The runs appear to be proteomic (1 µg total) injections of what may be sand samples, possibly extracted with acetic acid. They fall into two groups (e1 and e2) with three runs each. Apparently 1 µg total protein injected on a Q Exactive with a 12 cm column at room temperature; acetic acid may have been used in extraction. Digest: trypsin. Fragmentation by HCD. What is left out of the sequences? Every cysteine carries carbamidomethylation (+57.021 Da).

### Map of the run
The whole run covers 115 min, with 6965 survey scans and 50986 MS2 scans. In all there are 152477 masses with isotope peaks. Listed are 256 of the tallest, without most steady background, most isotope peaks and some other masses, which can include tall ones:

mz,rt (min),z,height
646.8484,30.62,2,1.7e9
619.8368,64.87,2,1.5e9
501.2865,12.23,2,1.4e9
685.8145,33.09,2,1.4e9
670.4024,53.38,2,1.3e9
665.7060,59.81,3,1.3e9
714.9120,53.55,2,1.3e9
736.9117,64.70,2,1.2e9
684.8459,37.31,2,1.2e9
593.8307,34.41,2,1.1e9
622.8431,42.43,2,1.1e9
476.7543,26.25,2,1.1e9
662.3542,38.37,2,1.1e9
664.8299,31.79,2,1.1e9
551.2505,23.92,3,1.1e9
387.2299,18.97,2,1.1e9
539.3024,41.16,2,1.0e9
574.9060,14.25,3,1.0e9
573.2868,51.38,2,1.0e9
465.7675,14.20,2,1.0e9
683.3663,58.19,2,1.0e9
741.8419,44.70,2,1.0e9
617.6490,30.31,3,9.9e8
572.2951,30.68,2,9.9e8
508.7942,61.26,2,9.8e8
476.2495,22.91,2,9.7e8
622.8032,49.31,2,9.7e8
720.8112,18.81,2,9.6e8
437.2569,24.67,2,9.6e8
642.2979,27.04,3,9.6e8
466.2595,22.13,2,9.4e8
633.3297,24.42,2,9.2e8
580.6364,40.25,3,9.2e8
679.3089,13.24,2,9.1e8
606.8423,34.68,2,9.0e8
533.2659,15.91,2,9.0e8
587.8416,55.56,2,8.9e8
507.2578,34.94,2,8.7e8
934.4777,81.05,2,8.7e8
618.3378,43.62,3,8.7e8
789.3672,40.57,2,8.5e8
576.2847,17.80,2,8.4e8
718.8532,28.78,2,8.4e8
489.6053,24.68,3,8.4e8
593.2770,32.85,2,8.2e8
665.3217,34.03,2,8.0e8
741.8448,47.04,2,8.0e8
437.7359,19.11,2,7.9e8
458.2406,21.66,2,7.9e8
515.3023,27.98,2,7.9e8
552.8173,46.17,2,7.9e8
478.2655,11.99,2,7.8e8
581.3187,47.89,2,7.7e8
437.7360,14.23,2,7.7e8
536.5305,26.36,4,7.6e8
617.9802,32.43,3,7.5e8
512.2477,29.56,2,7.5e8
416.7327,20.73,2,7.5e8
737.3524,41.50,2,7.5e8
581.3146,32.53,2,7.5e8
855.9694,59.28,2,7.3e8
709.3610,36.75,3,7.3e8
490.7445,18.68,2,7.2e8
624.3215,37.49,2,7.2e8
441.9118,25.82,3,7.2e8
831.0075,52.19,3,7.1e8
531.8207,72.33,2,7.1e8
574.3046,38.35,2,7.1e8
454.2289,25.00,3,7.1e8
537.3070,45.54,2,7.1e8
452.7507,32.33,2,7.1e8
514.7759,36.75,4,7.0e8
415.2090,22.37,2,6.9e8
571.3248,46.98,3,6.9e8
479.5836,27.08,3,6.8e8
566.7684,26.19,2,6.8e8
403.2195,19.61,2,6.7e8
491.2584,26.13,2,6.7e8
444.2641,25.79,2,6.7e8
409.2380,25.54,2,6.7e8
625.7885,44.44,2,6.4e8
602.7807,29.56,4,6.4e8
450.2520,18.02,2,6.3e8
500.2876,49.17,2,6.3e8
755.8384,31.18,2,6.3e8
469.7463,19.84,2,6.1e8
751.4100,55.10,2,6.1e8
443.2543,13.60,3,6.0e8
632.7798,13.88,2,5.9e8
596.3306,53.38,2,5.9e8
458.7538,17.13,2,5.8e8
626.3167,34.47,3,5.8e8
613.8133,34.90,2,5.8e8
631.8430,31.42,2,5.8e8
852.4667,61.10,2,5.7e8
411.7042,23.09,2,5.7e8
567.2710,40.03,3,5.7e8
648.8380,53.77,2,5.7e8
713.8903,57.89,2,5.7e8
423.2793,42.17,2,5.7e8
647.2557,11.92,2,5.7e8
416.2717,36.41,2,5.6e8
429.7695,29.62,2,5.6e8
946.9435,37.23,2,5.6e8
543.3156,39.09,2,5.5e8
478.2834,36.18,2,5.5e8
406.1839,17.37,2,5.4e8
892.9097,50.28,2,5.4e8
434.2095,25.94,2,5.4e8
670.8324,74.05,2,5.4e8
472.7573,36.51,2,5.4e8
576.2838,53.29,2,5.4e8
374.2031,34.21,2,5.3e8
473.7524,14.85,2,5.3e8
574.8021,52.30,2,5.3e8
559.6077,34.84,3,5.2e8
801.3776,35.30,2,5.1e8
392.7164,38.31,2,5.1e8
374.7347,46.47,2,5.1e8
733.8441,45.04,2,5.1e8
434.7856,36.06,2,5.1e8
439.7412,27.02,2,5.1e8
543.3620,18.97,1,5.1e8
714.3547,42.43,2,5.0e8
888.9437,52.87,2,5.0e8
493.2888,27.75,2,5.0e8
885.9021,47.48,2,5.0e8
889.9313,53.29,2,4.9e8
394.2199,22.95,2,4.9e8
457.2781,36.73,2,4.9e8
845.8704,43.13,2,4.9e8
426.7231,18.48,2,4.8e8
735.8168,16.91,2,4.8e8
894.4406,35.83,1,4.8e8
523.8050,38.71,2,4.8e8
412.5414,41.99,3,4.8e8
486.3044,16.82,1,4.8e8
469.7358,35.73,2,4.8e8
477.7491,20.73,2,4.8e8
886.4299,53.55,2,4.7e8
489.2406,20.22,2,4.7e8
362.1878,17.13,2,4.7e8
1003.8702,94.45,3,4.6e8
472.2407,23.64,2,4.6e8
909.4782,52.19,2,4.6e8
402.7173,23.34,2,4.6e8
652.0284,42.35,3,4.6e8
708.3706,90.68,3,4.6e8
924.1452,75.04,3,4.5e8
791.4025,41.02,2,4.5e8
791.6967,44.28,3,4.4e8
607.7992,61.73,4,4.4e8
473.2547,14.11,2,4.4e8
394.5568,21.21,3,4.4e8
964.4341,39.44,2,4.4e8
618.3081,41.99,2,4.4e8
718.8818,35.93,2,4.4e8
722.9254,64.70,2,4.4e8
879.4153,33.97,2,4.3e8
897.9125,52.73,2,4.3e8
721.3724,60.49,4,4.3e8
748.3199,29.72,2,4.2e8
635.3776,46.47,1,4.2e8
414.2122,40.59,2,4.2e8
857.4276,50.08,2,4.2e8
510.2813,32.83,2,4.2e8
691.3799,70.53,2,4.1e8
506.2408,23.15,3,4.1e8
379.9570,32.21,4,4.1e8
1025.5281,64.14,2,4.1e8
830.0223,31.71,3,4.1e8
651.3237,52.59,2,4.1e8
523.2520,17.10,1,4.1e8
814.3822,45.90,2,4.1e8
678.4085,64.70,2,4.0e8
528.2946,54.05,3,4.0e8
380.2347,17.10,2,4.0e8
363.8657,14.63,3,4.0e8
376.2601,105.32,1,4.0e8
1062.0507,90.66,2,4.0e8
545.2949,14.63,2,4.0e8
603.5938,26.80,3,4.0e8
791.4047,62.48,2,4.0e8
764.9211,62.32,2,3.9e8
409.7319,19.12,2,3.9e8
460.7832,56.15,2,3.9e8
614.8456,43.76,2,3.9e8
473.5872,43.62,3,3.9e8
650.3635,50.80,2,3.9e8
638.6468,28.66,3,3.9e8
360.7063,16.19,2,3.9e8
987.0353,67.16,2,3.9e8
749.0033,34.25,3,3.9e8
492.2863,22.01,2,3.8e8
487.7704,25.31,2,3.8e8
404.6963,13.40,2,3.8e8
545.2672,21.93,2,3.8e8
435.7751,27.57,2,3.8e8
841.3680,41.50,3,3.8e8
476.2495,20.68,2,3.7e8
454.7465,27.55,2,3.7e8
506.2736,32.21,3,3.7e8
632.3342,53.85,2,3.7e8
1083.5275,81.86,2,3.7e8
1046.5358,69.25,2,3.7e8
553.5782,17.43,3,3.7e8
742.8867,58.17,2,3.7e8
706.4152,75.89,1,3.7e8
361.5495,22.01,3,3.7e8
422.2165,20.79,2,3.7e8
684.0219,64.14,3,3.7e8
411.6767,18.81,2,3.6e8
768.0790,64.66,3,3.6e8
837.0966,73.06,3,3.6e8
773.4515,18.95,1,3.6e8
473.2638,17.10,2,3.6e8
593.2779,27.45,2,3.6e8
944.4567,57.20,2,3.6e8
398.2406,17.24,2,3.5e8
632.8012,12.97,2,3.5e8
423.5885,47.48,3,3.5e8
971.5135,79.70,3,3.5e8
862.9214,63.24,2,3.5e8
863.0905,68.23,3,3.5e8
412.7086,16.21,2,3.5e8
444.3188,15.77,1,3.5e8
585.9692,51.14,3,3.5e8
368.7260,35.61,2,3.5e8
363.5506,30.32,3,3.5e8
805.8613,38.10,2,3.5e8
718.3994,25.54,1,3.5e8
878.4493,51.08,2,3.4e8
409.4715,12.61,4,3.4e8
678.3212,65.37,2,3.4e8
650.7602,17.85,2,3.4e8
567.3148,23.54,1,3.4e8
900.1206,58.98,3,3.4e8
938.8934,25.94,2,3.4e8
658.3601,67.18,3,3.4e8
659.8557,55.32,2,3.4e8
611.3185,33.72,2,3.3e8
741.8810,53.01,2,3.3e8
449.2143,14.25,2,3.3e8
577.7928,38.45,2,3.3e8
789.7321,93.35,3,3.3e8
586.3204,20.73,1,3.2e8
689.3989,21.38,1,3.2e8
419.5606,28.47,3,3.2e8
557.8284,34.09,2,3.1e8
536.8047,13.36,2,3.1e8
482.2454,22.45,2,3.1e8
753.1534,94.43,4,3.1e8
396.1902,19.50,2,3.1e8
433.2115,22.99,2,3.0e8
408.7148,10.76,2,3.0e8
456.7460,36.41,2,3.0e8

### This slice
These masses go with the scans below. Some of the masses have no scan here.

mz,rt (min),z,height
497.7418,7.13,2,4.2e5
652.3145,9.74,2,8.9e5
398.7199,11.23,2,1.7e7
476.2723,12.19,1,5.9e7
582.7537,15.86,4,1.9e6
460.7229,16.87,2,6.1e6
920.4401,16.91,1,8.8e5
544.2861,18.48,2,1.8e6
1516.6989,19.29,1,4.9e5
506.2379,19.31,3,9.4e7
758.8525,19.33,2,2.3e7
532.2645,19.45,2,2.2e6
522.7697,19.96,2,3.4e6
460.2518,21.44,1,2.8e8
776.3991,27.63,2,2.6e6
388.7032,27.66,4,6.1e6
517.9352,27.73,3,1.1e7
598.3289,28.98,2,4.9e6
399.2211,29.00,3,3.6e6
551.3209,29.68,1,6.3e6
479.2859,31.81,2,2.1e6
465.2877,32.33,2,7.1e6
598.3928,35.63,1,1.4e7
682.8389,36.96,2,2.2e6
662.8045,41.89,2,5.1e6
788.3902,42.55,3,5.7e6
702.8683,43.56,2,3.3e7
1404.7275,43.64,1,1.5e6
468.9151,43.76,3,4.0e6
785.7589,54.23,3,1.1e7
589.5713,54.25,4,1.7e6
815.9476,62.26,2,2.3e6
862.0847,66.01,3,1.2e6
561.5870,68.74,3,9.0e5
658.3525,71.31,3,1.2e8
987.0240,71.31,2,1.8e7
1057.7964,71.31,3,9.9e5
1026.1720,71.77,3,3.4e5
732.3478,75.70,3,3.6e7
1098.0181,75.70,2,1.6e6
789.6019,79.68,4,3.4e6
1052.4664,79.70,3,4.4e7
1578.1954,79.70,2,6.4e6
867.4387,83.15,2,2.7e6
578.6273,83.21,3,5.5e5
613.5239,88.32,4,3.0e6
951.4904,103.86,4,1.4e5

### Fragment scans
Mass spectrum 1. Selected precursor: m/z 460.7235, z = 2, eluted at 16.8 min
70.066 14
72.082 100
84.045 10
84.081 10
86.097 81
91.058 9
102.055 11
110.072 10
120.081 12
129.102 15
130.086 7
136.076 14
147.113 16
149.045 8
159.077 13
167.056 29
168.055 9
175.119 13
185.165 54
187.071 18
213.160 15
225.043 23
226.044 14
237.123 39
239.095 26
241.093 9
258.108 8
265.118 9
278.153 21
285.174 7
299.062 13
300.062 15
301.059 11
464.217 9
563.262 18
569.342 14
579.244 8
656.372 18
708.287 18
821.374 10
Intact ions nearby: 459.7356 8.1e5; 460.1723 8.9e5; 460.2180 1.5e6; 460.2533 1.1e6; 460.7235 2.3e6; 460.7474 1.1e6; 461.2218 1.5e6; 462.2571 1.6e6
Candidate peptides:
- VLEDADMK, confident, 99%
Annotated peaks:
| m/z | ion |
|---|---|
| 72.082 | Imm-V |
| 86.097 | Imm-L/I |
| 185.165 | a2 |
| 278.153 | y2 |
| 187.071 | int(DA) |
| 708.287 | y6 |
| 147.113 | y1 |
| 129.102 | y1-H2O |
| 213.160 | b2 |
| 159.077 | int(DA-CO) |
| 102.055 | Imm-E |
| 84.045 | Imm-E-H2O |
| 84.081 | Imm-K-NH3 |
| 821.374 | y7 |
| 464.217 | y4 |
| 579.244 | y5 |
| 130.086 | y1-NH3 |

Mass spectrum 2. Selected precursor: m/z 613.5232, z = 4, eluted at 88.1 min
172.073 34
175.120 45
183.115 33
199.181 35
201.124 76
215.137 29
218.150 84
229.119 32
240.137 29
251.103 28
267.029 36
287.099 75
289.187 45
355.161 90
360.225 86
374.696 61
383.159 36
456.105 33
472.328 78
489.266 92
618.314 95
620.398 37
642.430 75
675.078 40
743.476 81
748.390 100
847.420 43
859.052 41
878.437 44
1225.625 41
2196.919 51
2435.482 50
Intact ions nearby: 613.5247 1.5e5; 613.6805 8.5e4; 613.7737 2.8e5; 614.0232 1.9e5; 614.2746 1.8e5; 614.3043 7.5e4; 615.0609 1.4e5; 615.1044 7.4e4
Candidate peptides: none found

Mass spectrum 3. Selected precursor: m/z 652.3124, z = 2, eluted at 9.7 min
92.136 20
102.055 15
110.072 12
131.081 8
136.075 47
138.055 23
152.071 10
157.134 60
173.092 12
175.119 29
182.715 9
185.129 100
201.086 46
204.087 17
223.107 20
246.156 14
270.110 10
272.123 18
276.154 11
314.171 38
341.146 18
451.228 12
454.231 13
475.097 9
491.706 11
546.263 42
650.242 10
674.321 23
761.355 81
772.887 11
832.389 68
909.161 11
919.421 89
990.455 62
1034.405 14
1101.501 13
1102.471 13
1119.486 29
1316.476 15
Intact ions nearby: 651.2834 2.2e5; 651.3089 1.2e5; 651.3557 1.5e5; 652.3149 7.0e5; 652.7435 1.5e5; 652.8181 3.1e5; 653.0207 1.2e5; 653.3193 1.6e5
Candidate peptides:
- LAEASASQGNEAR, probable, 90%
Annotated peaks:
| m/z | ion |
|---|---|
| 185.129 | b2 |
| 919.421 | y9 |
| 761.355 | y7 |
| 832.389 | y8 |
| 990.455 | y10 |
| 157.134 | a2 |
| 201.086 | int(AE) |
| 546.263 | y5 |
| 314.171 | b3 |
| 175.119 | y1 |
| 674.321 | y6 |
| 272.123 | int(AEA) |
| 102.055 | Imm-E |
| 246.156 | y2 |
| 454.231 | b5-H2O |
| 1101.501 | y11-H2O |
| 1102.471 | y11-NH3 |
| 173.092 | int(AE-CO) |

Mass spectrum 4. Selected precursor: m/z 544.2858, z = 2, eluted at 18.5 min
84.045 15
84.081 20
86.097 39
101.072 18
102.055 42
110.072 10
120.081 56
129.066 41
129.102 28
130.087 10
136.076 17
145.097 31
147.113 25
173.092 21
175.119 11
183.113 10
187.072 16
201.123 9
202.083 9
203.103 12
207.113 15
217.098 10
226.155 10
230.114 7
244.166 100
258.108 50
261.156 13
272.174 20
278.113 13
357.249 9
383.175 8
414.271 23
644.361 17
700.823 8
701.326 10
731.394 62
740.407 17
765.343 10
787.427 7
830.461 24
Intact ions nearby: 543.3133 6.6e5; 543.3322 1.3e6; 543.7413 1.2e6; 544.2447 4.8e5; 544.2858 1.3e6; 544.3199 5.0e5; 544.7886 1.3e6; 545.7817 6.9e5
Candidate peptides:
- AGEVSTEGPLK, probable, 95%
Annotated peaks:
| m/z | ion |
|---|---|
| 731.394 | y7 |
| 258.108 | b3 |
| 102.055 | Imm-E |
| 129.066 | b2 |
| 86.097 | Imm-L/I |
| 129.102 | y1-H2O |
| 147.113 | y1 |
| 830.461 | y8 |
| 414.271 | y4 |
| 84.081 | Imm-K-NH3 |
| 101.072 | a2 |
| 644.361 | y6 |
| 84.045 | Imm-E-H2O |
| 130.087 | y1-NH3 |
| 357.249 | y3 |
| 230.114 | a3 |

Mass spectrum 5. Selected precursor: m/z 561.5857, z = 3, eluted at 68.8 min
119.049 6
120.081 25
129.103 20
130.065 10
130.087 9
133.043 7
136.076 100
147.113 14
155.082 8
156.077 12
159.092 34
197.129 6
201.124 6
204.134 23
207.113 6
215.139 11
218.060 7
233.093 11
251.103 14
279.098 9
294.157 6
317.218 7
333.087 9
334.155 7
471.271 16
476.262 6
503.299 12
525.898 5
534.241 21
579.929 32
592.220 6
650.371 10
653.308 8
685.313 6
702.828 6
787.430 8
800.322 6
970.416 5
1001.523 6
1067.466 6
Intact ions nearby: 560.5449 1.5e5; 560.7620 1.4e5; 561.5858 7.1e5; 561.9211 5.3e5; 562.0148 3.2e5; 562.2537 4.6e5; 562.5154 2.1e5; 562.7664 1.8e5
Candidate peptides:
- YDGCWDVHFWLGK, confident, 99%
Annotated peaks:
| m/z | ion |
|---|---|
| 136.076 | Imm-Y |
| 159.092 | Imm-W |
| 120.081 | Imm-F |
| 204.134 | y2 |
| 129.103 | y1-H2O |
| 251.103 | a2 |
| 147.113 | y1 |
| 503.299 | y4 |
| 650.371 | y5 |
| 279.098 | b2 |
| 333.087 | int(DGC) |
| 130.087 | y1-NH3 |
| 787.430 | y6 |
| 317.218 | y3 |
| 218.060 | int(GC) |
| 133.043 | Imm-C(cam) |
| 334.155 | int(FW) |
| 1001.523 | y8 |
| 702.828 | y11++ |

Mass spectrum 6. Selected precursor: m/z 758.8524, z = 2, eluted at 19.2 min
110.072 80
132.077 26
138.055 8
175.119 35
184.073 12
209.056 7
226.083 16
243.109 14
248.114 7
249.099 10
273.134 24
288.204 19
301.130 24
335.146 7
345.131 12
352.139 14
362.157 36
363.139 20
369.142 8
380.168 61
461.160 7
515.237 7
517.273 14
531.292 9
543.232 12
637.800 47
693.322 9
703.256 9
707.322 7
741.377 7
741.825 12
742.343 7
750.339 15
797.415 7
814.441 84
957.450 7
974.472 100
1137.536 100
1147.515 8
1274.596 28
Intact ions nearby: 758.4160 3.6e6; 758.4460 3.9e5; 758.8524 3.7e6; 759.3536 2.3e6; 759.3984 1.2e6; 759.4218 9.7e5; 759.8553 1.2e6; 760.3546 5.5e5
Candidate peptides:
- NQHYCPTVNVER, confident, 99%
Annotated peaks:
| m/z | ion |
|---|---|
| 974.472 | y8 |
| 1137.536 | y9 |
| 814.441 | y7 |
| 110.072 | Imm-H |
| 380.168 | b3 |
| 637.800 | y10++ |
| 362.157 | b3-H2O |
| 175.119 | y1 |
| 1274.596 | y10 |
| 301.130 | int(HY) |
| 273.134 | int(HY-CO) |
| 363.139 | b3-NH3 |
| 226.083 | b2-NH3 |
| 750.339 | precursor-NH3++ |
| 517.273 | y4 |
| 243.109 | b2 |
| 543.232 | b4 |
| 693.322 | y11-NH3++ |
| 703.256 | b5 |
| 515.237 | a4 |
| 957.450 | y8-NH3 |
| 797.415 | y7-NH3 |
| 461.160 | int(HYC) |

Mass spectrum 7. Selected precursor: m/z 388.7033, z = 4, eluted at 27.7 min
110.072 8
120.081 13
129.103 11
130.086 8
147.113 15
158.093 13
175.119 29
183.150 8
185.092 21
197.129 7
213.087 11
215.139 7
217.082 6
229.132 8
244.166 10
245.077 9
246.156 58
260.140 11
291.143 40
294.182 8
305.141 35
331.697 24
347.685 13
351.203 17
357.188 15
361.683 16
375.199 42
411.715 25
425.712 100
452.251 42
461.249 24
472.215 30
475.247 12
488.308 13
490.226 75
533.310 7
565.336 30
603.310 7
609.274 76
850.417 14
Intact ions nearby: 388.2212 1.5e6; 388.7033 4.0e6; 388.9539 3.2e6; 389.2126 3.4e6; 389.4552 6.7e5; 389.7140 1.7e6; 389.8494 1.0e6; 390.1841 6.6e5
Candidate peptides:
- AREDHIGAVLDEAR, confident, 99%
Annotated peaks:
| m/z | ion |
|---|---|
| 425.712 | b8++ |
| 609.274 | b5 |
| 490.226 | y4 |
| 246.156 | y2 |
| 375.199 | y3 |
| 305.141 | b5++ |
| 472.215 | b4 |
| 175.119 | y1 |
| 361.683 | b6++ |
| 357.188 | b3 |
| 850.417 | b8 |
| 158.093 | y1-NH3 |
| 475.247 | b9++ |
| 245.077 | int(ED) |
| 229.132 | y2-NH3 |
| 110.072 | Imm-H |
| 603.310 | y5 |
| 217.082 | int(ED-CO) |

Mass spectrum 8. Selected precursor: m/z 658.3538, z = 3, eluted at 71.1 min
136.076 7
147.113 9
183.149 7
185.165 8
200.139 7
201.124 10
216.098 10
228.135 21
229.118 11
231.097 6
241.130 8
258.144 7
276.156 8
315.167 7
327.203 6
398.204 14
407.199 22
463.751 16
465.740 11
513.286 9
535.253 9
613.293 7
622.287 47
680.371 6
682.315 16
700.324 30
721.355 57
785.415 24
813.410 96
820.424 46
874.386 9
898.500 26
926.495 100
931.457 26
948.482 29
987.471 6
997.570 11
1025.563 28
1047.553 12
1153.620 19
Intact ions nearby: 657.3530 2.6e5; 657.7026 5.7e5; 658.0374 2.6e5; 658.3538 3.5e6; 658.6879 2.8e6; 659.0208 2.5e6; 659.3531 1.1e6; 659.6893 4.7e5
Candidate peptides:
- TRPEESLLVQVVSQMEK, confident, 99%
Annotated peaks:
| m/z | ion |
|---|---|
| 926.495 | b8 |
| 813.410 | b7 |
| 721.355 | y6 |
| 622.287 | y5 |
| 820.424 | y7 |
| 700.324 | b6 |
| 948.482 | y8 |
| 1025.563 | b9 |
| 898.500 | a8 |
| 931.457 | y8-NH3 |
| 785.415 | a7 |
| 407.199 | y3 |
| 228.135 | int(VQ) |
| 1153.620 | b10 |
| 682.315 | b6-H2O |
| 463.751 | b8++ |
| 398.204 | b7-H2O++ |
| 1047.553 | y9 |
| 997.570 | a9 |
| 465.740 | y8-H2O++ |
| 201.124 | int(SL) |
| 216.098 | int(SQ) |
| 147.113 | y1 |
| 513.286 | b9++ |
| 535.253 | y4 |
| 241.130 | b2-NH3 |
| 276.156 | y2 |
| 613.293 | b5 |
| 315.167 | int(VSQ) |
| 200.139 | int(VQ-CO) |
| 258.144 | y2-H2O |
| 327.203 | int(VQV) |

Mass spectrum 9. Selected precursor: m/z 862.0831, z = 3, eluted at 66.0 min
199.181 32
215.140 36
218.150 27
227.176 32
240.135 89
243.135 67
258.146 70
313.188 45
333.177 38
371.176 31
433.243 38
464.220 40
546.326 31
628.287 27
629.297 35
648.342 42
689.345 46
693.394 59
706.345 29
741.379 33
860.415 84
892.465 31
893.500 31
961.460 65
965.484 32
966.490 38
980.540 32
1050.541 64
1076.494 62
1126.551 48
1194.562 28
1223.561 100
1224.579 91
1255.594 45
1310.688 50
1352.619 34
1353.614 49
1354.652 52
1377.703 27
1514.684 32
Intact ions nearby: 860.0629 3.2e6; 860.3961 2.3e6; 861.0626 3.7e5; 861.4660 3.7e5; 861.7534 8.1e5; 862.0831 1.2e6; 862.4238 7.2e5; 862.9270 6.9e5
Candidate peptides:
- IEAADQIIDACSADESSLFINTAK via the M+2 peak, probable, 90%
Annotated peaks:
| m/z | ion |
|---|---|
| 243.135 | b2 |
| 693.394 | y6 |
| 433.243 | y4 |
| 215.140 | a2 |
| 741.379 | b7 |
| 980.540 | y9 |
| 546.326 | y5 |
| 218.150 | y2 |

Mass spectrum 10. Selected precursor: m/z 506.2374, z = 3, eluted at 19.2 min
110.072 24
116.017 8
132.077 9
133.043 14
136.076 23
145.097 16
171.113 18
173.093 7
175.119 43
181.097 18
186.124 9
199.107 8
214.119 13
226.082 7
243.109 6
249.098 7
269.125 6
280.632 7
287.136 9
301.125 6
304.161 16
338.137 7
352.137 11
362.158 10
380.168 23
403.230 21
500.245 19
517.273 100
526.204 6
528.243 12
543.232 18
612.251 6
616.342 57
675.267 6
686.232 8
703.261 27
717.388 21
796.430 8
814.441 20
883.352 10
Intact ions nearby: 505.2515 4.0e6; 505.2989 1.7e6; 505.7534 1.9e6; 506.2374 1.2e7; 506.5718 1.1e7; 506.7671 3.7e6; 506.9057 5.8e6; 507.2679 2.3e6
The same neutral mass as scan 6, at another charge and at about the same time. The peaks in common include that scan's b2, b3, b4, b5, y1, y4 and y7.
Candidate peptides:
- NQHYCPTVNVER, confident, 99%
Annotated peaks:
| m/z | ion |
|---|---|
| 517.273 | y4 |
| 616.342 | y5 |
| 175.119 | y1 |
| 703.261 | b5 |
| 110.072 | Imm-H |
| 380.168 | b3 |
| 136.076 | Imm-Y |
| 403.230 | y3 |
| 717.388 | y6 |
| 814.441 | y7 |
| 500.245 | y4-NH3 |
| 543.232 | b4 |
| 171.113 | int(PT-CO) |
| 181.097 | int(PT-H2O) |
| 304.161 | y2 |
| 133.043 | Imm-C(cam) |
| 214.119 | int(VN) |
| 352.137 | b5++ |
| 362.158 | b3-H2O |
| 883.352 | b7-H2O |
| 186.124 | int(VN-CO) |
| 287.136 | y2-NH3 |
| 686.232 | b5-NH3 |
| 199.107 | int(PT) |
| 796.430 | y7-H2O |
| 226.082 | b2-NH3 |
| 675.267 | a5 |
| 526.204 | b4-NH3 |
| 243.109 | b2 |

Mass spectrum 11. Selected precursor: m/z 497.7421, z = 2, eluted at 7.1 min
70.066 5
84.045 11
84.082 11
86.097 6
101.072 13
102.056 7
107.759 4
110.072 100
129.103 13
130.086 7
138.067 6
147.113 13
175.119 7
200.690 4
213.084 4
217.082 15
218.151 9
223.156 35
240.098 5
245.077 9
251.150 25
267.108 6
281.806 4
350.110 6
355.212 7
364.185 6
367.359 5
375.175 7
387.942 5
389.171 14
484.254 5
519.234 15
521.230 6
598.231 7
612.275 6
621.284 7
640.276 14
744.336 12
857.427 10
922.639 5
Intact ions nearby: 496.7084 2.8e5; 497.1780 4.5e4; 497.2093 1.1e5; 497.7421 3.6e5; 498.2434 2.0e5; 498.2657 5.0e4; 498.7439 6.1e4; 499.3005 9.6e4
Candidate peptides:
- HLMEEHAK, confident, 99%
Annotated peaks:
| m/z | ion |
|---|---|
| 110.072 | Imm-H |
| 223.156 | a2 |
| 251.150 | b2 |
| 389.171 | b6++ |
| 640.276 | b5 |
| 147.113 | y1 |
| 129.103 | y1-H2O |
| 744.336 | y6 |
| 84.082 | Imm-K-NH3 |
| 84.045 | Imm-E-H2O |
| 857.427 | y7 |
| 218.151 | y2 |
| 102.056 | Imm-E |
| 355.212 | y3 |
| 130.086 | y1-NH3 |
| 364.185 | b3-H2O |
| 267.108 | int(EH) |
| 86.097 | Imm-L/I |
| 484.254 | y4 |

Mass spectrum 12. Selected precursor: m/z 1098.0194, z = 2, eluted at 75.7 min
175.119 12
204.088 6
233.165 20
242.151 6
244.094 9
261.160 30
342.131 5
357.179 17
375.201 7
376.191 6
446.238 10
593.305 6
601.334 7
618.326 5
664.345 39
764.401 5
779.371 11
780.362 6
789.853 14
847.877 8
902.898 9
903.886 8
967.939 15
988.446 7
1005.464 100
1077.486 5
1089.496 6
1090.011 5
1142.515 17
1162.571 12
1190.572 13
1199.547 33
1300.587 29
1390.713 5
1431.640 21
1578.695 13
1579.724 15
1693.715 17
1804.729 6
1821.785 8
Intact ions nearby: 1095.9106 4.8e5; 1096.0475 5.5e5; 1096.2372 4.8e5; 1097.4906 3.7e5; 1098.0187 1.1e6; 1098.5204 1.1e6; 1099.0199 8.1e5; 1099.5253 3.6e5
Candidate peptides:
- LFLQDFMTGHPEDAFAAER, confident, 99%
Annotated peaks:
| m/z | ion |
|---|---|
| 1005.464 | y9 |
| 664.345 | y6 |
| 1199.547 | y11 |
| 261.160 | b2 |
| 1300.587 | y12 |
| 1431.640 | y13 |
| 233.165 | a2 |
| 1693.715 | y15 |
| 1142.515 | y10 |
| 357.179 | int(LQD) |
| 967.939 | y17++ |
| 789.853 | y14++ |
| 1578.695 | y14 |
| 1190.572 | b10 |
| 1162.571 | a10 |
| 175.119 | y1 |
| 779.371 | y7 |
| 446.238 | y4 |
| 244.094 | int(QD) |
| 902.898 | y16-NH3++ |
| 1821.785 | y16 |
| 375.201 | y3 |
| 988.446 | y9-NH3 |
| 593.305 | y5 |
| 242.151 | int(LQ) |
| 1089.496 | precursor-NH3++ |
| 764.401 | b6 |
| 342.131 | int(PED) |

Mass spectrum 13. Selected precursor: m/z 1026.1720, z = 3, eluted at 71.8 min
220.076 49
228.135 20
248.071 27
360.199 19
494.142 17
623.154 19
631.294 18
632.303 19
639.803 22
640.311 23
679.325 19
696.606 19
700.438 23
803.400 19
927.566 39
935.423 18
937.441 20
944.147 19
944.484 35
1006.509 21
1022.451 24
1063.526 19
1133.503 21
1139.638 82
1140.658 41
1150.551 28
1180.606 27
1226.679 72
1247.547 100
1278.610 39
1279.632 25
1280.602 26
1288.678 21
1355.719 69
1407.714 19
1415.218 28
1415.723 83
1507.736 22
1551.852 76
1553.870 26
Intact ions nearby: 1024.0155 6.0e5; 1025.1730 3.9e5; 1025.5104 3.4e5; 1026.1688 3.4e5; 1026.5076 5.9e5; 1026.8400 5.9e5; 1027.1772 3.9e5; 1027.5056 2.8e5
Candidate peptides:
- CSPGTNTNIIDHSQPVESPDNLIEAVLR, probable, 90%
Annotated peaks:
| m/z | ion |
|---|---|
| 1415.723 | y26++ isotope |
| 1139.638 | y10 |
| 1551.852 | y14 |
| 1226.679 | y11 |
| 1355.719 | y12 |
| 220.076 | a2 |
| 927.566 | y8 |
| 1415.218 | y26++ |
| 248.071 | b2 |
| 700.438 | y6 |

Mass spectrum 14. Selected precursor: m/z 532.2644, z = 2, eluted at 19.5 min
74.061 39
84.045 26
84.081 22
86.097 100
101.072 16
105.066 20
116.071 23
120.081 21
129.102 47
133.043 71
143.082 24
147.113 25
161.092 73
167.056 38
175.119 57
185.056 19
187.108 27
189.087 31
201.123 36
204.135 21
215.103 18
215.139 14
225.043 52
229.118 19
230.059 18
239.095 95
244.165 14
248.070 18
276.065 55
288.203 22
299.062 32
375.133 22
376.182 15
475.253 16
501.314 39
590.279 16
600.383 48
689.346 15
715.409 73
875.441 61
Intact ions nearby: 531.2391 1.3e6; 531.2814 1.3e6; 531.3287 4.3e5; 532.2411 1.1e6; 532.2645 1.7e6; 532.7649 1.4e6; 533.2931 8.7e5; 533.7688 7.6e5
Candidate peptides:
- TSCDVNVIR, confident, 99%
Annotated peaks:
| m/z | ion |
|---|---|
| 86.097 | Imm-L/I |
| 161.092 | a2 |
| 715.409 | y6 |
| 133.043 | Imm-C(cam) |
| 875.441 | y7 |
| 175.119 | y1 |
| 600.383 | y5 |
| 74.061 | a1 |
| 501.314 | y4 |
| 189.087 | b2 |
| 288.203 | y2 |
| 375.133 | int(CDV) |

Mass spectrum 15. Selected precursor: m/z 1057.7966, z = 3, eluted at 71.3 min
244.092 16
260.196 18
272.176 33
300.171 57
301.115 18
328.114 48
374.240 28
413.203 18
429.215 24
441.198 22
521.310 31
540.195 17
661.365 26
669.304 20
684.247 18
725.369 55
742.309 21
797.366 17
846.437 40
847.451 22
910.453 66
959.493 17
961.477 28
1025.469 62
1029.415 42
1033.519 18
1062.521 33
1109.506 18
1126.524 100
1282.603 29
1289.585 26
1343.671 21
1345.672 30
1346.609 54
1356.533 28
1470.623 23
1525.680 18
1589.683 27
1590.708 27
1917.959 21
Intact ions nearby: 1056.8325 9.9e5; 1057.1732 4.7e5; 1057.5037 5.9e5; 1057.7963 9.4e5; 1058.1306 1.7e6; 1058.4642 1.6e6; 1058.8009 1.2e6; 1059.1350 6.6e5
Candidate peptides:
- LWEEDSGPDPDDLLDQGYTDGQGM[Oxidation]FNLK, confident, 99%
Annotated peaks:
| m/z | ion |
|---|---|
| 1126.524 | y10 |
| 910.453 | y8 |
| 1025.469 | y9 |
| 300.171 | b2 |
| 725.369 | y6 |
| 1346.609 | y12 |
| 328.114 | int(DPD) |
| 1029.415 | b9 |
| 1062.521 | y10-CH4SO |
| 272.176 | a2 |
| 521.310 | y4 |
| 1282.603 | y12-CH4SO |
| 374.240 | y3 |
| 961.477 | y9-CH4SO |
| 1356.533 | b12 |
| 1589.683 | y14 |
| 661.365 | y6-CH4SO |
| 1289.585 | y11 |
| 429.215 | b3 |
| 441.198 | int(PDDL) |
| 742.309 | b6-H2O |
| 1109.506 | y10-NH3 |
| 260.196 | y2 |
| 301.115 | int(DQG) |
| 540.195 | int(PDPDD) |
| 244.092 | int(DQ) |

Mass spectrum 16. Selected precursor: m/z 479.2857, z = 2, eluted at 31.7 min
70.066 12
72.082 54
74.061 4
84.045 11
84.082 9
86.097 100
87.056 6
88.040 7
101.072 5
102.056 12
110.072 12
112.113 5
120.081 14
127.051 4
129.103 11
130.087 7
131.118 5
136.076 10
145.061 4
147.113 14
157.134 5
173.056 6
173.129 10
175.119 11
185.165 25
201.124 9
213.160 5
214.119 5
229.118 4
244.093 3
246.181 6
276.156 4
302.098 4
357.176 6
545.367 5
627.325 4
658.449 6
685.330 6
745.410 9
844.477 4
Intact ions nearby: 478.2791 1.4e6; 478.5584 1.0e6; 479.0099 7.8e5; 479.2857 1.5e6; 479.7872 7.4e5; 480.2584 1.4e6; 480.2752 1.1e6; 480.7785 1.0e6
Candidate peptides:
- IVENIELK, unlikely, 30%
- IVENLEIK, unlikely, 30%
- IVLEQEVK, unlikely, 5%
Annotated peaks under the best match:
| m/z | ion |
|---|---|
| 86.097 | Imm-L/I |
| 72.082 | Imm-V |
| 185.165 | a2 |
| 147.113 | y1 |
| 102.056 | Imm-E |
| 84.045 | Imm-E-H2O |
| 129.103 | y1-H2O |
| 745.410 | y6 |
| 201.124 | int(VE-CO) |
| 84.082 | Imm-K-NH3 |
| 130.087 | y1-NH3 |
| 357.176 | int(ENI) |
| 87.056 | Imm-N |
| 213.160 | b2 |
| 844.477 | y7 |
| 229.118 | int(VE) |
| 244.093 | int(EN) |

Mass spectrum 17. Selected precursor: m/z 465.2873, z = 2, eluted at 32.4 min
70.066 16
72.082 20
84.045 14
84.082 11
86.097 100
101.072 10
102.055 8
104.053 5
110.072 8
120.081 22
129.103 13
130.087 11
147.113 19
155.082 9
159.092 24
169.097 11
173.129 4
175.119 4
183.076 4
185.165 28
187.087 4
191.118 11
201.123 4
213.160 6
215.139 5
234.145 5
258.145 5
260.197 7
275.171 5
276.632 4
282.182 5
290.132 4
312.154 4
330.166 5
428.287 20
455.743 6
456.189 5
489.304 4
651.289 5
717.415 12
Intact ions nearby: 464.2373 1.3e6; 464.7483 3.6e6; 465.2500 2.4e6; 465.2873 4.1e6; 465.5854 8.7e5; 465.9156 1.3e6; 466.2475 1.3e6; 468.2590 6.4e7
Candidate peptides:
- IVDITLQK, confident, 99%
Annotated peaks:
| m/z | ion |
|---|---|
| 86.097 | Imm-L/I |
| 185.165 | a2 |
| 72.082 | Imm-V |
| 147.113 | y1 |
| 84.045 | Imm-Q-NH3 |
| 129.103 | y1-H2O |
| 717.415 | y6 |
| 130.087 | y1-NH3 |
| 84.082 | Imm-K-NH3 |
| 101.072 | Imm-Q |
| 213.160 | b2 |
| 330.166 | int(DIT) |
| 258.145 | y2-NH3 |
| 215.139 | int(IT) |
| 275.171 | y2 |
| 312.154 | int(DIT-H2O) |
| 489.304 | y4 |

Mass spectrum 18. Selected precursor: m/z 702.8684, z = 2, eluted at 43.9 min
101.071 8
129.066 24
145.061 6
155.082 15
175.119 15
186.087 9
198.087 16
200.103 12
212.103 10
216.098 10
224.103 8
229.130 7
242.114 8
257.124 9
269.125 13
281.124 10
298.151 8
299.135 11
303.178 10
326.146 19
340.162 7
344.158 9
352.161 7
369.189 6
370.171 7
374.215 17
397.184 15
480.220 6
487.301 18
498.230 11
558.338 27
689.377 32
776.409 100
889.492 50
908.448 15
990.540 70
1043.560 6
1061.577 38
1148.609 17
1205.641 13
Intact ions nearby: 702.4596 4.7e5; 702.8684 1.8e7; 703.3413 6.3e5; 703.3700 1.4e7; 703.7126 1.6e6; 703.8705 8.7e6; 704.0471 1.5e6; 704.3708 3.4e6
Candidate peptides:
- AGAGSATLSMALAGAR, confident, 99%
Annotated peaks:
| m/z | ion |
|---|---|
| 776.409 | y8 |
| 990.540 | y10 |
| 889.492 | y9 |
| 1061.577 | y11 |
| 689.377 | y7 |
| 558.338 | y6 |
| 129.066 | b2 |
| 326.146 | b5-H2O |
| 487.301 | y5 |
| 1148.609 | y12 |
| 374.215 | y4 |
| 198.087 | int(AGS-H2O) |
| 175.119 | y1 |
| 397.184 | b6-H2O |
| 1205.641 | y13 |
| 200.103 | b3 |
| 498.230 | b7-H2O |
| 303.178 | y3 |
| 216.098 | int(AGS) |
| 186.087 | int(GAG) |
| 344.158 | b5 |
| 257.124 | b4 |
| 101.071 | a2 |
| 229.130 | y2-NH3 |
| 145.061 | int(GS) |
| 1043.560 | y11-H2O |

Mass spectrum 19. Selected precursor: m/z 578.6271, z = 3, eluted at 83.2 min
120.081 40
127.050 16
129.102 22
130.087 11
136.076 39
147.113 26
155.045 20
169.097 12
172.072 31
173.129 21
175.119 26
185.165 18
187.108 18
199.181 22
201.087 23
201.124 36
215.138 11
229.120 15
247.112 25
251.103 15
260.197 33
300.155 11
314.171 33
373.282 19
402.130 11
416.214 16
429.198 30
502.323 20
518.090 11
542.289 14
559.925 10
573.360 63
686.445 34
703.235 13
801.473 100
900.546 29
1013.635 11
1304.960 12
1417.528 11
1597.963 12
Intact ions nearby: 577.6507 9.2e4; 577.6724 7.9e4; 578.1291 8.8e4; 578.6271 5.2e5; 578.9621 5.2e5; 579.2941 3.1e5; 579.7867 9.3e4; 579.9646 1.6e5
Candidate peptides:
- GNMDDTSLVDLAELLK, confident, 99%
Annotated peaks:
| m/z | ion |
|---|---|
| 801.473 | y7 |
| 573.360 | y5 |
| 201.124 | int(SL) |
| 686.445 | y6 |
| 314.171 | int(LAE) |
| 260.197 | y2 |
| 172.072 | b2 |
| 429.198 | int(DLAE) |
| 900.546 | y8 |
| 147.113 | y1 |
| 201.087 | int(AE) |
| 129.102 | y1-H2O |
| 173.129 | int(SL-CO) |
| 502.323 | y4 |
| 155.045 | b2-NH3 |
| 373.282 | y3 |
| 229.120 | int(DL) |
| 703.235 | b7-H2O |
| 300.155 | int(DLA) |
| 130.087 | y1-NH3 |

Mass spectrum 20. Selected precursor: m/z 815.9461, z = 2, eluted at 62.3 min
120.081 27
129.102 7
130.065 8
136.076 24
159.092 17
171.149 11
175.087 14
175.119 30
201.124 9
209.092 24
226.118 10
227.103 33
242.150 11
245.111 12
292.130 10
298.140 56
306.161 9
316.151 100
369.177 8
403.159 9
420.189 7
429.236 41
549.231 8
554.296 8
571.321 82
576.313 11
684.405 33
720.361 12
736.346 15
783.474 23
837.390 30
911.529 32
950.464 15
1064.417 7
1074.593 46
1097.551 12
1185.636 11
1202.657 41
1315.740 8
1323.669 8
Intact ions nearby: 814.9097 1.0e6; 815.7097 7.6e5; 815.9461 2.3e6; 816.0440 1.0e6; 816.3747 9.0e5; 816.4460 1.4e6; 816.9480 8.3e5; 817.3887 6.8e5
Candidate peptides:
- [Acetyl]-TTAIQYQVIPLADR, confident, 99%
Annotated peaks:
| m/z | ion |
|---|---|
| 316.151 | b3 |
| 571.321 | y5 |
| 298.140 | b3-H2O |
| 1074.593 | y9 |
| 1202.657 | y10 |
| 429.236 | b4 |
| 684.405 | y6 |
| 227.103 | b2-H2O |
| 911.529 | y8 |
| 175.119 | y1 |
| 136.076 | Imm-Y |
| 783.474 | y7 |
| 245.111 | b2 |
| 720.361 | b6 |
| 242.150 | int(IQ) |
| 1185.636 | y10-NH3 |
| 292.130 | int(QY) |
| 554.296 | y5-NH3 |
| 1315.740 | y11 |
| 420.189 | int(QYQ) |

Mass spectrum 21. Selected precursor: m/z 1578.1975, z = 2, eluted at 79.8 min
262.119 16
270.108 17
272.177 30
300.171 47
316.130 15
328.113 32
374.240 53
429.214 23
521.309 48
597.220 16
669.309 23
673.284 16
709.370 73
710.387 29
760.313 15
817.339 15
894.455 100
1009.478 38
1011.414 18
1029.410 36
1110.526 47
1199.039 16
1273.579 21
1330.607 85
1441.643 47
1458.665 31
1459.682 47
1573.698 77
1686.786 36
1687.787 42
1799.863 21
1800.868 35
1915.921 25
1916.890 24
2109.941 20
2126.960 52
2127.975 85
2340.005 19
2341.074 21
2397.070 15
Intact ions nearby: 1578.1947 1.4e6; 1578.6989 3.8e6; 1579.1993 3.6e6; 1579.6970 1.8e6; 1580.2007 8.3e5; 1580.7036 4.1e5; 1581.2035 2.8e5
Against scan 15, this peptide measures about 15.99 Da lighter. Recurring here: scan 15's b2, b3, b9, y3 and y4. Moved by the same mass: that scan's y6 to 709.370, y8 to 894.455, y9 to 1009.478, y10 to 1110.526, y11 to 1273.579.
Candidate peptides:
- LWEEDSGPDPDDLLDQGYTDGQGMFNLK, confident, 99%
Annotated peaks:
| m/z | ion |
|---|---|
| 894.455 | y8 |
| 2127.975 | y19 isotope |
| 1330.607 | y12 |
| 1573.698 | y14 |
| 709.370 | y6 |
| 374.240 | y3 |
| 2126.960 | y19 |
| 521.309 | y4 |
| 300.171 | b2 |
| 1441.643 | y13-NH3 |
| 1110.526 | y10 |
| 1687.787 | y15 isotope |
| 1009.478 | y9 |
| 1686.786 | y15 |
| 1029.410 | b9 |
| 1800.868 | y16 isotope |
| 328.113 | int(DPD) |
| 1458.665 | y13 |
| 272.177 | a2 |
| 669.309 | int(PDDLLD) |
| 429.214 | b3 |
| 1799.863 | y16 |
| 1273.579 | y11 |
| 2109.941 | y19-NH3 |
| 1011.414 | b9-H2O |
| 270.108 | int(GPD) |
| 673.284 | b5 |
| 262.119 | int(FN) |
| 817.339 | b7 |
| 316.130 | int(WE) |
| 760.313 | b6 |

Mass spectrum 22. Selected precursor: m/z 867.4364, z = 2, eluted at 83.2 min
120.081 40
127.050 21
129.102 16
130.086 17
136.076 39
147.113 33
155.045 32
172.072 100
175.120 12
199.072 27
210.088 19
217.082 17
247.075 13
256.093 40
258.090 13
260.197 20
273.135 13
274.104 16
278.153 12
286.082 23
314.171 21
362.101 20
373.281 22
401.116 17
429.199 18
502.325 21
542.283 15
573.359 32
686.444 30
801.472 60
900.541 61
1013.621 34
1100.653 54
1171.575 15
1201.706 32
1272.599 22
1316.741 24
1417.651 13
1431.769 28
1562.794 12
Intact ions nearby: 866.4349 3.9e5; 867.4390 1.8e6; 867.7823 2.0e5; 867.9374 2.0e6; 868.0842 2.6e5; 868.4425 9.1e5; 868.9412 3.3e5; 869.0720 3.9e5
The same neutral mass as scan 19, in a different charge state and at about the same time. Shared peaks include scan 19's y1, y2, y3, y4, y5, y6, y7 and y8.
Candidate peptides:
- GNMDDTSLVDLAELLK, confident, 99%
Annotated peaks:
| m/z | ion |
|---|---|
| 172.072 | b2 |
| 900.541 | y8 |
| 801.472 | y7 |
| 1100.653 | y10 |
| 1013.621 | y9 |
| 147.113 | y1 |
| 155.045 | b2-NH3 |
| 573.359 | y5 |
| 1201.706 | y11 |
| 686.444 | y6 |
| 1431.769 | y13 |
| 199.072 | int(DT-H2O) |
| 1316.741 | y12 |
| 286.082 | b3-NH3 |
| 373.281 | y3 |
| 502.325 | y4 |
| 314.171 | int(LAE) |
| 362.101 | int(MDD) |
| 260.197 | y2 |
| 429.199 | int(DLAE) |
| 401.116 | b4-NH3 |
| 217.082 | int(DT) |
| 130.086 | y1-NH3 |
| 129.102 | y1-H2O |
| 247.075 | int(MD) |
| 1562.794 | y14 |

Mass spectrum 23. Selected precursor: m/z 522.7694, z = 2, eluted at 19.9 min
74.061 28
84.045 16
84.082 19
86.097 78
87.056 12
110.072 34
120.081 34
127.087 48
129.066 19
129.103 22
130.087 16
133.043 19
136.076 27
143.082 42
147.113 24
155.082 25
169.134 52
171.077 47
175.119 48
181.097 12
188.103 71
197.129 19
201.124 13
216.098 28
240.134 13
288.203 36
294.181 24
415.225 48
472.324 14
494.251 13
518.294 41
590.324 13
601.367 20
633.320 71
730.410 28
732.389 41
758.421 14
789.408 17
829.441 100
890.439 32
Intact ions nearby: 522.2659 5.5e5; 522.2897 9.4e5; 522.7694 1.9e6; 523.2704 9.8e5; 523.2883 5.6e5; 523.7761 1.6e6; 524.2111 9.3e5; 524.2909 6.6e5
Candidate peptides:
- NTPVDTEIR, confident, 99%
Annotated peaks:
| m/z | ion |
|---|---|
| 829.441 | y7 |
| 86.097 | Imm-L/I |
| 188.103 | a2 |
| 633.320 | y5 |
| 169.134 | int(PV-CO) |
| 175.119 | y1 |
| 415.225 | y7++ |
| 732.389 | y6 |
| 518.294 | y4 |
| 288.203 | y2 |
| 74.061 | Imm-T |
| 216.098 | b2 |
| 197.129 | int(PV) |
| 84.045 | Imm-E-H2O |
| 87.056 | a1 |

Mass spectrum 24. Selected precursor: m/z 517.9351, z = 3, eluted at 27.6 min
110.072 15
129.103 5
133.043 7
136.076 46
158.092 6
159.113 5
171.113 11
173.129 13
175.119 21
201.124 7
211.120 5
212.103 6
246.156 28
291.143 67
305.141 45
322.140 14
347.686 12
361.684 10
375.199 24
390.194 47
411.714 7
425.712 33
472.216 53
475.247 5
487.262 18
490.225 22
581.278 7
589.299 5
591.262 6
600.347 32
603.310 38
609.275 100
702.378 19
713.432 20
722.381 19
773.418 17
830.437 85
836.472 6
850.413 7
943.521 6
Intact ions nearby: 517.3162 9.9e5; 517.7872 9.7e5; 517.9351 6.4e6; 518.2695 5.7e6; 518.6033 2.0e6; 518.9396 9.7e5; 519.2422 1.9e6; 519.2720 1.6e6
Same neutral mass as scan 7, at another charge and at about the same time. Recurring here: that scan's b8, b8++, b9++, y1, y2, y3, y4 and y5.
Candidate peptides:
- AREDHIGAVLDEAR, confident, 99%
Annotated peaks:
| m/z | ion |
|---|---|
| 609.275 | b5 |
| 830.437 | y8 |
| 472.216 | b4 |
| 390.194 | b7++ |
| 305.141 | b5++ |
| 603.310 | y5 |
| 425.712 | b8++ |
| 246.156 | y2 |
| 375.199 | y3 |
| 490.225 | y4 |
| 175.119 | y1 |
| 702.378 | y6 |
| 773.418 | y7 |
| 110.072 | Imm-H |
| 171.113 | int(IG) |
| 361.684 | b6++ |
| 581.278 | a5 |
| 850.413 | b8 |
| 591.262 | b5-H2O |
| 158.092 | y1-NH3 |
| 943.521 | y9 |
| 589.299 | b11++ |
| 211.120 | b2-NH3 |
| 475.247 | b9++ |

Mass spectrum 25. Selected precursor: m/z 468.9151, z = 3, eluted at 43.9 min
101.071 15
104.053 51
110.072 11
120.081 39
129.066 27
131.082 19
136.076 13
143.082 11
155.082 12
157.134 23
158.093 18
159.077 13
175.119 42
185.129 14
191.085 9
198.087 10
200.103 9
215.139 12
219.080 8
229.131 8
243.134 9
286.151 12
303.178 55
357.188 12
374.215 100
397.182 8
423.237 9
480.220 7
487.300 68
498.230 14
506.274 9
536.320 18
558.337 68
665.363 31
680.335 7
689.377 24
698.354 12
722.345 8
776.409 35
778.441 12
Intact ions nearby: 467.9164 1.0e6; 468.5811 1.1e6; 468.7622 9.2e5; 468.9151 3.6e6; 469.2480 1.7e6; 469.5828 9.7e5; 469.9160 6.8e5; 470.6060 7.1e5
Same neutral mass as scan 18, in a different charge state and at about the same time. Shared peaks include scan 18's b3, y1, y3, y4, y5, y6, y7 and y8.
Candidate peptides:
- AGAGSATLSMALAGAR, confident, 99%
Annotated peaks:
| m/z | ion |
|---|---|
| 374.215 | y4 |
| 487.300 | y5 |
| 558.337 | y6 |
| 303.178 | y3 |
| 104.053 | Imm-M |
| 175.119 | y1 |
| 776.409 | y8 |
| 129.066 | b2 |
| 689.377 | y7 |
| 157.134 | int(AL-CO) |
| 131.082 | int(SA-CO) |
| 158.093 | y1-NH3 |
| 101.071 | a2 |
| 185.129 | int(AL) |
| 498.230 | b7-H2O |
| 159.077 | int(SA) |
| 286.151 | y3-NH3 |
| 698.354 | b9-H2O |
| 357.188 | y4-NH3 |
| 215.139 | int(TL) |
| 200.103 | b3 |
| 191.085 | int(SM-CO) |
| 229.131 | y2-NH3 |
| 397.182 | b6-H2O |
| 219.080 | int(SM) |

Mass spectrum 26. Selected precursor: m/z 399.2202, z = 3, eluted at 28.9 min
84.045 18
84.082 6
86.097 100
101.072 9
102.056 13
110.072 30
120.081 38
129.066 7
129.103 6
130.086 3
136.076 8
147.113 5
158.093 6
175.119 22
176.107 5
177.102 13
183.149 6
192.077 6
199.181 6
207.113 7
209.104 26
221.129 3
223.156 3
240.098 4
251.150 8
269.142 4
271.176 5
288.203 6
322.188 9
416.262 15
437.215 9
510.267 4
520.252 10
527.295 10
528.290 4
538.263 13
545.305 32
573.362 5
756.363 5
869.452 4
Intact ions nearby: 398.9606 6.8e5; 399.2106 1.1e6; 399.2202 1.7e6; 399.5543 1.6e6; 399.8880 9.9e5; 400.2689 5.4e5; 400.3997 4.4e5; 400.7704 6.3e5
Candidate peptides:
- AHLDTIEQLR, confident, 99%
Annotated peaks:
| m/z | ion |
|---|---|
| 86.097 | Imm-L/I |
| 545.305 | y4 |
| 110.072 | Imm-H |
| 209.104 | b2 |
| 175.119 | y1 |
| 84.045 | Imm-E-H2O |
| 416.262 | y3 |
| 102.056 | Imm-E |
| 538.263 | b5 |
| 520.252 | b5-H2O |
| 527.295 | y4-H2O |
| 101.072 | Imm-Q |
| 437.215 | b4 |
| 322.188 | b3 |
| 251.150 | int(HL) |
| 288.203 | y2 |
| 158.093 | y1-NH3 |
| 271.176 | y2-NH3 |
| 510.267 | a5 |
| 223.156 | int(HL-CO) |

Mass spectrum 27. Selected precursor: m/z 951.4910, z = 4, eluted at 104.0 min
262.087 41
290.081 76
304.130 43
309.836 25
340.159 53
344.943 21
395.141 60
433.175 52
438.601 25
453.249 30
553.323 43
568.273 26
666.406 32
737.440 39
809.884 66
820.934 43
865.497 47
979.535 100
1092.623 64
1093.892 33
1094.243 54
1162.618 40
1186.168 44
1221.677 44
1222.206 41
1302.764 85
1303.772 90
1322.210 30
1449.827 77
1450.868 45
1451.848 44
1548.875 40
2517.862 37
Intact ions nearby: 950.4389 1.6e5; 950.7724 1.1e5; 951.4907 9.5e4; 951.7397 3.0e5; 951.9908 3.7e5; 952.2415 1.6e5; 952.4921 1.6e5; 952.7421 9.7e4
Candidate peptides:
- SFCEPQNLDGNVAMQLAEHIVFPILNGAALHIQR, probable, 90%
Annotated peaks:
| m/z | ion |
|---|---|
| 979.535 | y9 |
| 1303.772 | y12 isotope |
| 1302.764 | y12 |
| 1449.827 | y13 |
| 290.081 | int(CE) |
| 1092.623 | y10 |
| 395.141 | b3 |
| 340.159 | int(PQN) |
| 865.497 | y8 |
| 1221.677 | y22++ |
| 1186.168 | y21++ |
| 553.323 | y4 |
| 262.087 | int(CE-CO) |
| 1548.875 | y14 |
| 737.440 | y6 |
| 666.406 | y5 |
| 568.273 | int(PQNLD) |

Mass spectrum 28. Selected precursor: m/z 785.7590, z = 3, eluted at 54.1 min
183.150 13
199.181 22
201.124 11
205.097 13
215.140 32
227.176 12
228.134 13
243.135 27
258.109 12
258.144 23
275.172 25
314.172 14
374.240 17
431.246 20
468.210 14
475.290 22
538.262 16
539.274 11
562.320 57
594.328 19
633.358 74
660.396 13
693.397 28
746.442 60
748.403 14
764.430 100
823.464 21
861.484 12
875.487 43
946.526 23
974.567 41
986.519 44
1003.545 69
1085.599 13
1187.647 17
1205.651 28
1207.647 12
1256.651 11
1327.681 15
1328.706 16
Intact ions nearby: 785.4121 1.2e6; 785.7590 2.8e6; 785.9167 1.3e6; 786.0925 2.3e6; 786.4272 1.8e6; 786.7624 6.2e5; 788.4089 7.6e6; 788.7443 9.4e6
Candidate peptides:
- LIVTHEAPISSGFGAEIASTVQK, confident, 99%
Annotated peaks:
| m/z | ion |
|---|---|
| 764.430 | b7 |
| 633.358 | y6 |
| 1003.545 | y10 |
| 746.442 | y7 |
| 562.320 | y5 |
| 986.519 | y10-NH3 |
| 875.487 | y8 |
| 974.567 | b9 |
| 215.140 | int(EI-CO) |
| 1205.651 | b12 |
| 693.397 | b6 |
| 243.135 | int(EI) |
| 275.172 | y2 |
| 258.144 | y2-NH3 |
| 946.526 | y9 |
| 475.290 | y4 |
| 199.181 | a2 |
| 431.246 | b8++ |
| 594.328 | b12-H2O++ |
| 374.240 | y3 |
| 1187.647 | b12-H2O |
| 314.172 | int(AEI) |
| 205.097 | int(GF) |
| 228.134 | int(VQ) |
| 258.109 | int(GAE) |
| 861.484 | b8 |
| 227.176 | b2 |
| 201.124 | int(VT) |

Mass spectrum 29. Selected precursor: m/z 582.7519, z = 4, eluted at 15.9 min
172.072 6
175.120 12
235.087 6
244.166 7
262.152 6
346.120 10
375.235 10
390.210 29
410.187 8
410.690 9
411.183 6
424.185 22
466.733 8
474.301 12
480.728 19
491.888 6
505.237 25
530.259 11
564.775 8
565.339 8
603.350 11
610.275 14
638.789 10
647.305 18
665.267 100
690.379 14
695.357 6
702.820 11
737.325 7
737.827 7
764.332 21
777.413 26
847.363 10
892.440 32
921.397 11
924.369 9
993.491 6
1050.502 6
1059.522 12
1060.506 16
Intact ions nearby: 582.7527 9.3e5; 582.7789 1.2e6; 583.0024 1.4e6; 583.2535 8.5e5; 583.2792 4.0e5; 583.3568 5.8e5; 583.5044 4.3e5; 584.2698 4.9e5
Candidate peptides:
- LCHQNGHLVCGQCVCDQSR, confident, 99%
Annotated peaks:
| m/z | ion |
|---|---|
| 665.267 | y5 |
| 390.210 | y3 |
| 505.237 | y4 |
| 424.185 | b7++ |
| 764.332 | y6 |
| 480.728 | b8++ |
| 610.275 | b10++ |
| 1059.522 | b9 |
| 175.120 | y1 |
| 530.259 | b9++ |
| 702.820 | b12++ |
| 847.363 | b7 |
| 638.789 | b11++ |
| 346.120 | int(CGQ) |
| 924.369 | y7 |
| 411.183 | b3 |
| 262.152 | y2 |
Apparently also in the isolation window: NGTDSSEVSIR/2 at m/z 582.78, with b2 172.072, y3 375.235, y4 474.301, y5 603.350, y6 690.379, y7 777.413, y8 892.440, y9 993.491, y10 1050.502

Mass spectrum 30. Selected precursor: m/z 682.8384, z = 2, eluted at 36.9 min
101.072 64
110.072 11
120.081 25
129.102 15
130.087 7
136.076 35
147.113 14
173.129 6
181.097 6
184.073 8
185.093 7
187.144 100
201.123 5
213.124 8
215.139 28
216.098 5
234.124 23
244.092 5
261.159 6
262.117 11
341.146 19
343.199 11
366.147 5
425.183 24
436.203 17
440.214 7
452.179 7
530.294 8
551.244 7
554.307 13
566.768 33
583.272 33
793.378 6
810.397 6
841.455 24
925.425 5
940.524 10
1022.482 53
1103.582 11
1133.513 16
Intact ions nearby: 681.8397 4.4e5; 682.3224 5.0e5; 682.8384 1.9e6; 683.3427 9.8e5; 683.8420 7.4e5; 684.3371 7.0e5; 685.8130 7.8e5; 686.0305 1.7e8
Candidate peptides:
- TIQPDQVFSSDK, confident, 99%
Annotated peaks:
| m/z | ion |
|---|---|
| 187.144 | a2 |
| 101.072 | Imm-Q |
| 1022.482 | y9 |
| 583.272 | y5 |
| 566.768 | y10-H2O++ |
| 215.139 | b2 |
| 120.081 | Imm-F |
| 341.146 | int(QPD) |
| 436.203 | y4 |
| 1133.513 | y10-NH3 |
| 129.102 | y1-H2O |
| 147.113 | y1 |
| 343.199 | b3 |
| 440.214 | int(PDQV) |
| 130.087 | y1-NH3 |
| 793.378 | y7-NH3 |
| 810.397 | y7 |
| 925.425 | y8 |
| 216.098 | int(DQ-CO) |
| 244.092 | int(DQ) |

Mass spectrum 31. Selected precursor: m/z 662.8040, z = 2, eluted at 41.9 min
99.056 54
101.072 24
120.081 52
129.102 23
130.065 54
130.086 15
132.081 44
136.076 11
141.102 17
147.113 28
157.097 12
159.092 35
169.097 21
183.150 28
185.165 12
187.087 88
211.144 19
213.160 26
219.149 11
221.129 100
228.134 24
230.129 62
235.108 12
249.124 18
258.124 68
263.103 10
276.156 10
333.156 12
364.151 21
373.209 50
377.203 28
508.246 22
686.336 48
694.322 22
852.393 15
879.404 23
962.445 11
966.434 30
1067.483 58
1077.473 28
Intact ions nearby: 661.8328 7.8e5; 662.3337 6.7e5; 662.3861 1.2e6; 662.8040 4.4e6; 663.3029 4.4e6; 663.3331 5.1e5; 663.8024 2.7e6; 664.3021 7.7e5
Candidate peptides:
- AWTSGQWMTEK, confident, 99%
Annotated peaks:
| m/z | ion |
|---|---|
| 258.124 | b2 |
| 230.129 | a2 |
| 1067.483 | y9 |
| 159.092 | Imm-W |
| 966.434 | y8 |
| 147.113 | y1 |
| 377.203 | y3 |
| 101.072 | Imm-Q |
| 879.404 | y7 |
| 129.102 | y1-H2O |
| 508.246 | y4 |
| 694.322 | y5 |
| 130.086 | y1-NH3 |
| 276.156 | y2 |
Apparently also in the isolation window: TFDFEPTDPEK/2 at m/z 663.30, with b2 249.124, b3 364.151, y3 373.209, y6 686.336, y8 962.445, y9 1077.473

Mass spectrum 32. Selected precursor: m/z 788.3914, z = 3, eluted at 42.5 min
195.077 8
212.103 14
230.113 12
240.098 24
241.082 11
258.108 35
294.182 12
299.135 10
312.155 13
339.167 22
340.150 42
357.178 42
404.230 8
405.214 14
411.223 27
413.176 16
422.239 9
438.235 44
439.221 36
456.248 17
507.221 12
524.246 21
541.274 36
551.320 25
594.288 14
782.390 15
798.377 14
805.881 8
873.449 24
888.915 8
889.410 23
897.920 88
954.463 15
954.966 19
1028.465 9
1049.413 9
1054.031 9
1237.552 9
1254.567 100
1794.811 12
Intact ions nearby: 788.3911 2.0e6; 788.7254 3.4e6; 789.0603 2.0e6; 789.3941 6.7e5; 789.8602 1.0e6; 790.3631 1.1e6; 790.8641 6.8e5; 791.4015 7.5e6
Candidate peptides:
- QEVVIPSNNKPEETGFGDQFK, confident, 99%
Annotated peaks:
| m/z | ion |
|---|---|
| 1254.567 | y11 |
| 897.920 | y16++ |
| 438.235 | b4-H2O |
| 357.178 | b3 |
| 340.150 | b3-NH3 |
| 541.274 | int(PSNNK) |
| 439.221 | b4-NH3 |
| 258.108 | b2 |
| 551.320 | b5-H2O |
| 240.098 | b2-H2O |
| 889.410 | y16-NH3++ |
| 339.167 | b3-H2O |
| 954.966 | y17++ isotope |
| 456.248 | b4 |
| 413.176 | int(PSNN) |
| 782.390 | precursor-H2O+++ |
| 954.463 | y17++ |
| 594.288 | y5 |
| 798.377 | y7 |
| 405.214 | y3-NH3 |
| 294.182 | y2 |
| 230.113 | a2 |
| 1794.811 | y16 |
| 241.082 | b2-NH3 |
| 299.135 | int(PSN) |
| 1237.552 | y11-NH3 |
| 422.239 | y3 |
| 1028.465 | y9 |
| 888.915 | y16-H2O++ |
| 805.881 | y14++ |
| 404.230 | y3-H2O |

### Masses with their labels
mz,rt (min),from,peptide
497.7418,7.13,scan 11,HLMEEHAK
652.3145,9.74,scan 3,LAEASASQGNEAR
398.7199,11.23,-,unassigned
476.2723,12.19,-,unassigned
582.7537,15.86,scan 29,LCHQNGHLVCGQCVCDQSR
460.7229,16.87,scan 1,VLEDADMK
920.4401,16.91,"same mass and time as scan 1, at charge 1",VLEDADMK
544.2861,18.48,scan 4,AGEVSTEGPLK
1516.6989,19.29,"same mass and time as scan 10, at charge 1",NQHYCPTVNVER
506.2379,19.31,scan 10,NQHYCPTVNVER
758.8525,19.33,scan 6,NQHYCPTVNVER
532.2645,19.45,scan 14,TSCDVNVIR
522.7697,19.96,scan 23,NTPVDTEIR
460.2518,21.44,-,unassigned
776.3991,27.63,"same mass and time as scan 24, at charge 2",AREDHIGAVLDEAR
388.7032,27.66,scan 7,AREDHIGAVLDEAR
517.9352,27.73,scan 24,AREDHIGAVLDEAR
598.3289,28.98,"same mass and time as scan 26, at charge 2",AHLDTIEQLR
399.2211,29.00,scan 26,AHLDTIEQLR
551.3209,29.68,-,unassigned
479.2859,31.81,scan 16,IVENIELK (only a guess)
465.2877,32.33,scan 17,IVDITLQK
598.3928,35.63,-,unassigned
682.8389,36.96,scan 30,TIQPDQVFSSDK
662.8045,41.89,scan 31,AWTSGQWMTEK
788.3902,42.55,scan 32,QEVVIPSNNKPEETGFGDQFK
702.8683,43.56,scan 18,AGAGSATLSMALAGAR
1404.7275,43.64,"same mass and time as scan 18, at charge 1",AGAGSATLSMALAGAR
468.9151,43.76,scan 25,AGAGSATLSMALAGAR
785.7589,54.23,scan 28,LIVTHEAPISSGFGAEIASTVQK
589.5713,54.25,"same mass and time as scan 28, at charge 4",LIVTHEAPISSGFGAEIASTVQK
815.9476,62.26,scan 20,[Acetyl]-TTAIQYQVIPLADR
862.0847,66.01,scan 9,IEAADQIIDACSADESSLFINTAK via the M+2 peak
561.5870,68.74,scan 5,YDGCWDVHFWLGK
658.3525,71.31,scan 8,TRPEESLLVQVVSQMEK
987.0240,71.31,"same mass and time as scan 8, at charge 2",TRPEESLLVQVVSQMEK
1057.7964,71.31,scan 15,LWEEDSGPDPDDLLDQGYTDGQGM[Oxidation]FNLK
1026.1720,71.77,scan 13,CSPGTNTNIIDHSQPVESPDNLIEAVLR
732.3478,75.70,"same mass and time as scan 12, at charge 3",LFLQDFMTGHPEDAFAAER
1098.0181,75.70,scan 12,LFLQDFMTGHPEDAFAAER
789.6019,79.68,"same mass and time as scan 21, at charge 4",LWEEDSGPDPDDLLDQGYTDGQGMFNLK
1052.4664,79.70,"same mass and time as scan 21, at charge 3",LWEEDSGPDPDDLLDQGYTDGQGMFNLK
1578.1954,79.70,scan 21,LWEEDSGPDPDDLLDQGYTDGQGMFNLK
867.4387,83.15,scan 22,GNMDDTSLVDLAELLK
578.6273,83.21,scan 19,GNMDDTSLVDLAELLK
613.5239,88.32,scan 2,unassigned
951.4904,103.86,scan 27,SFCEPQNLDGNVAMQLAEHIVFPILNGAALHIQR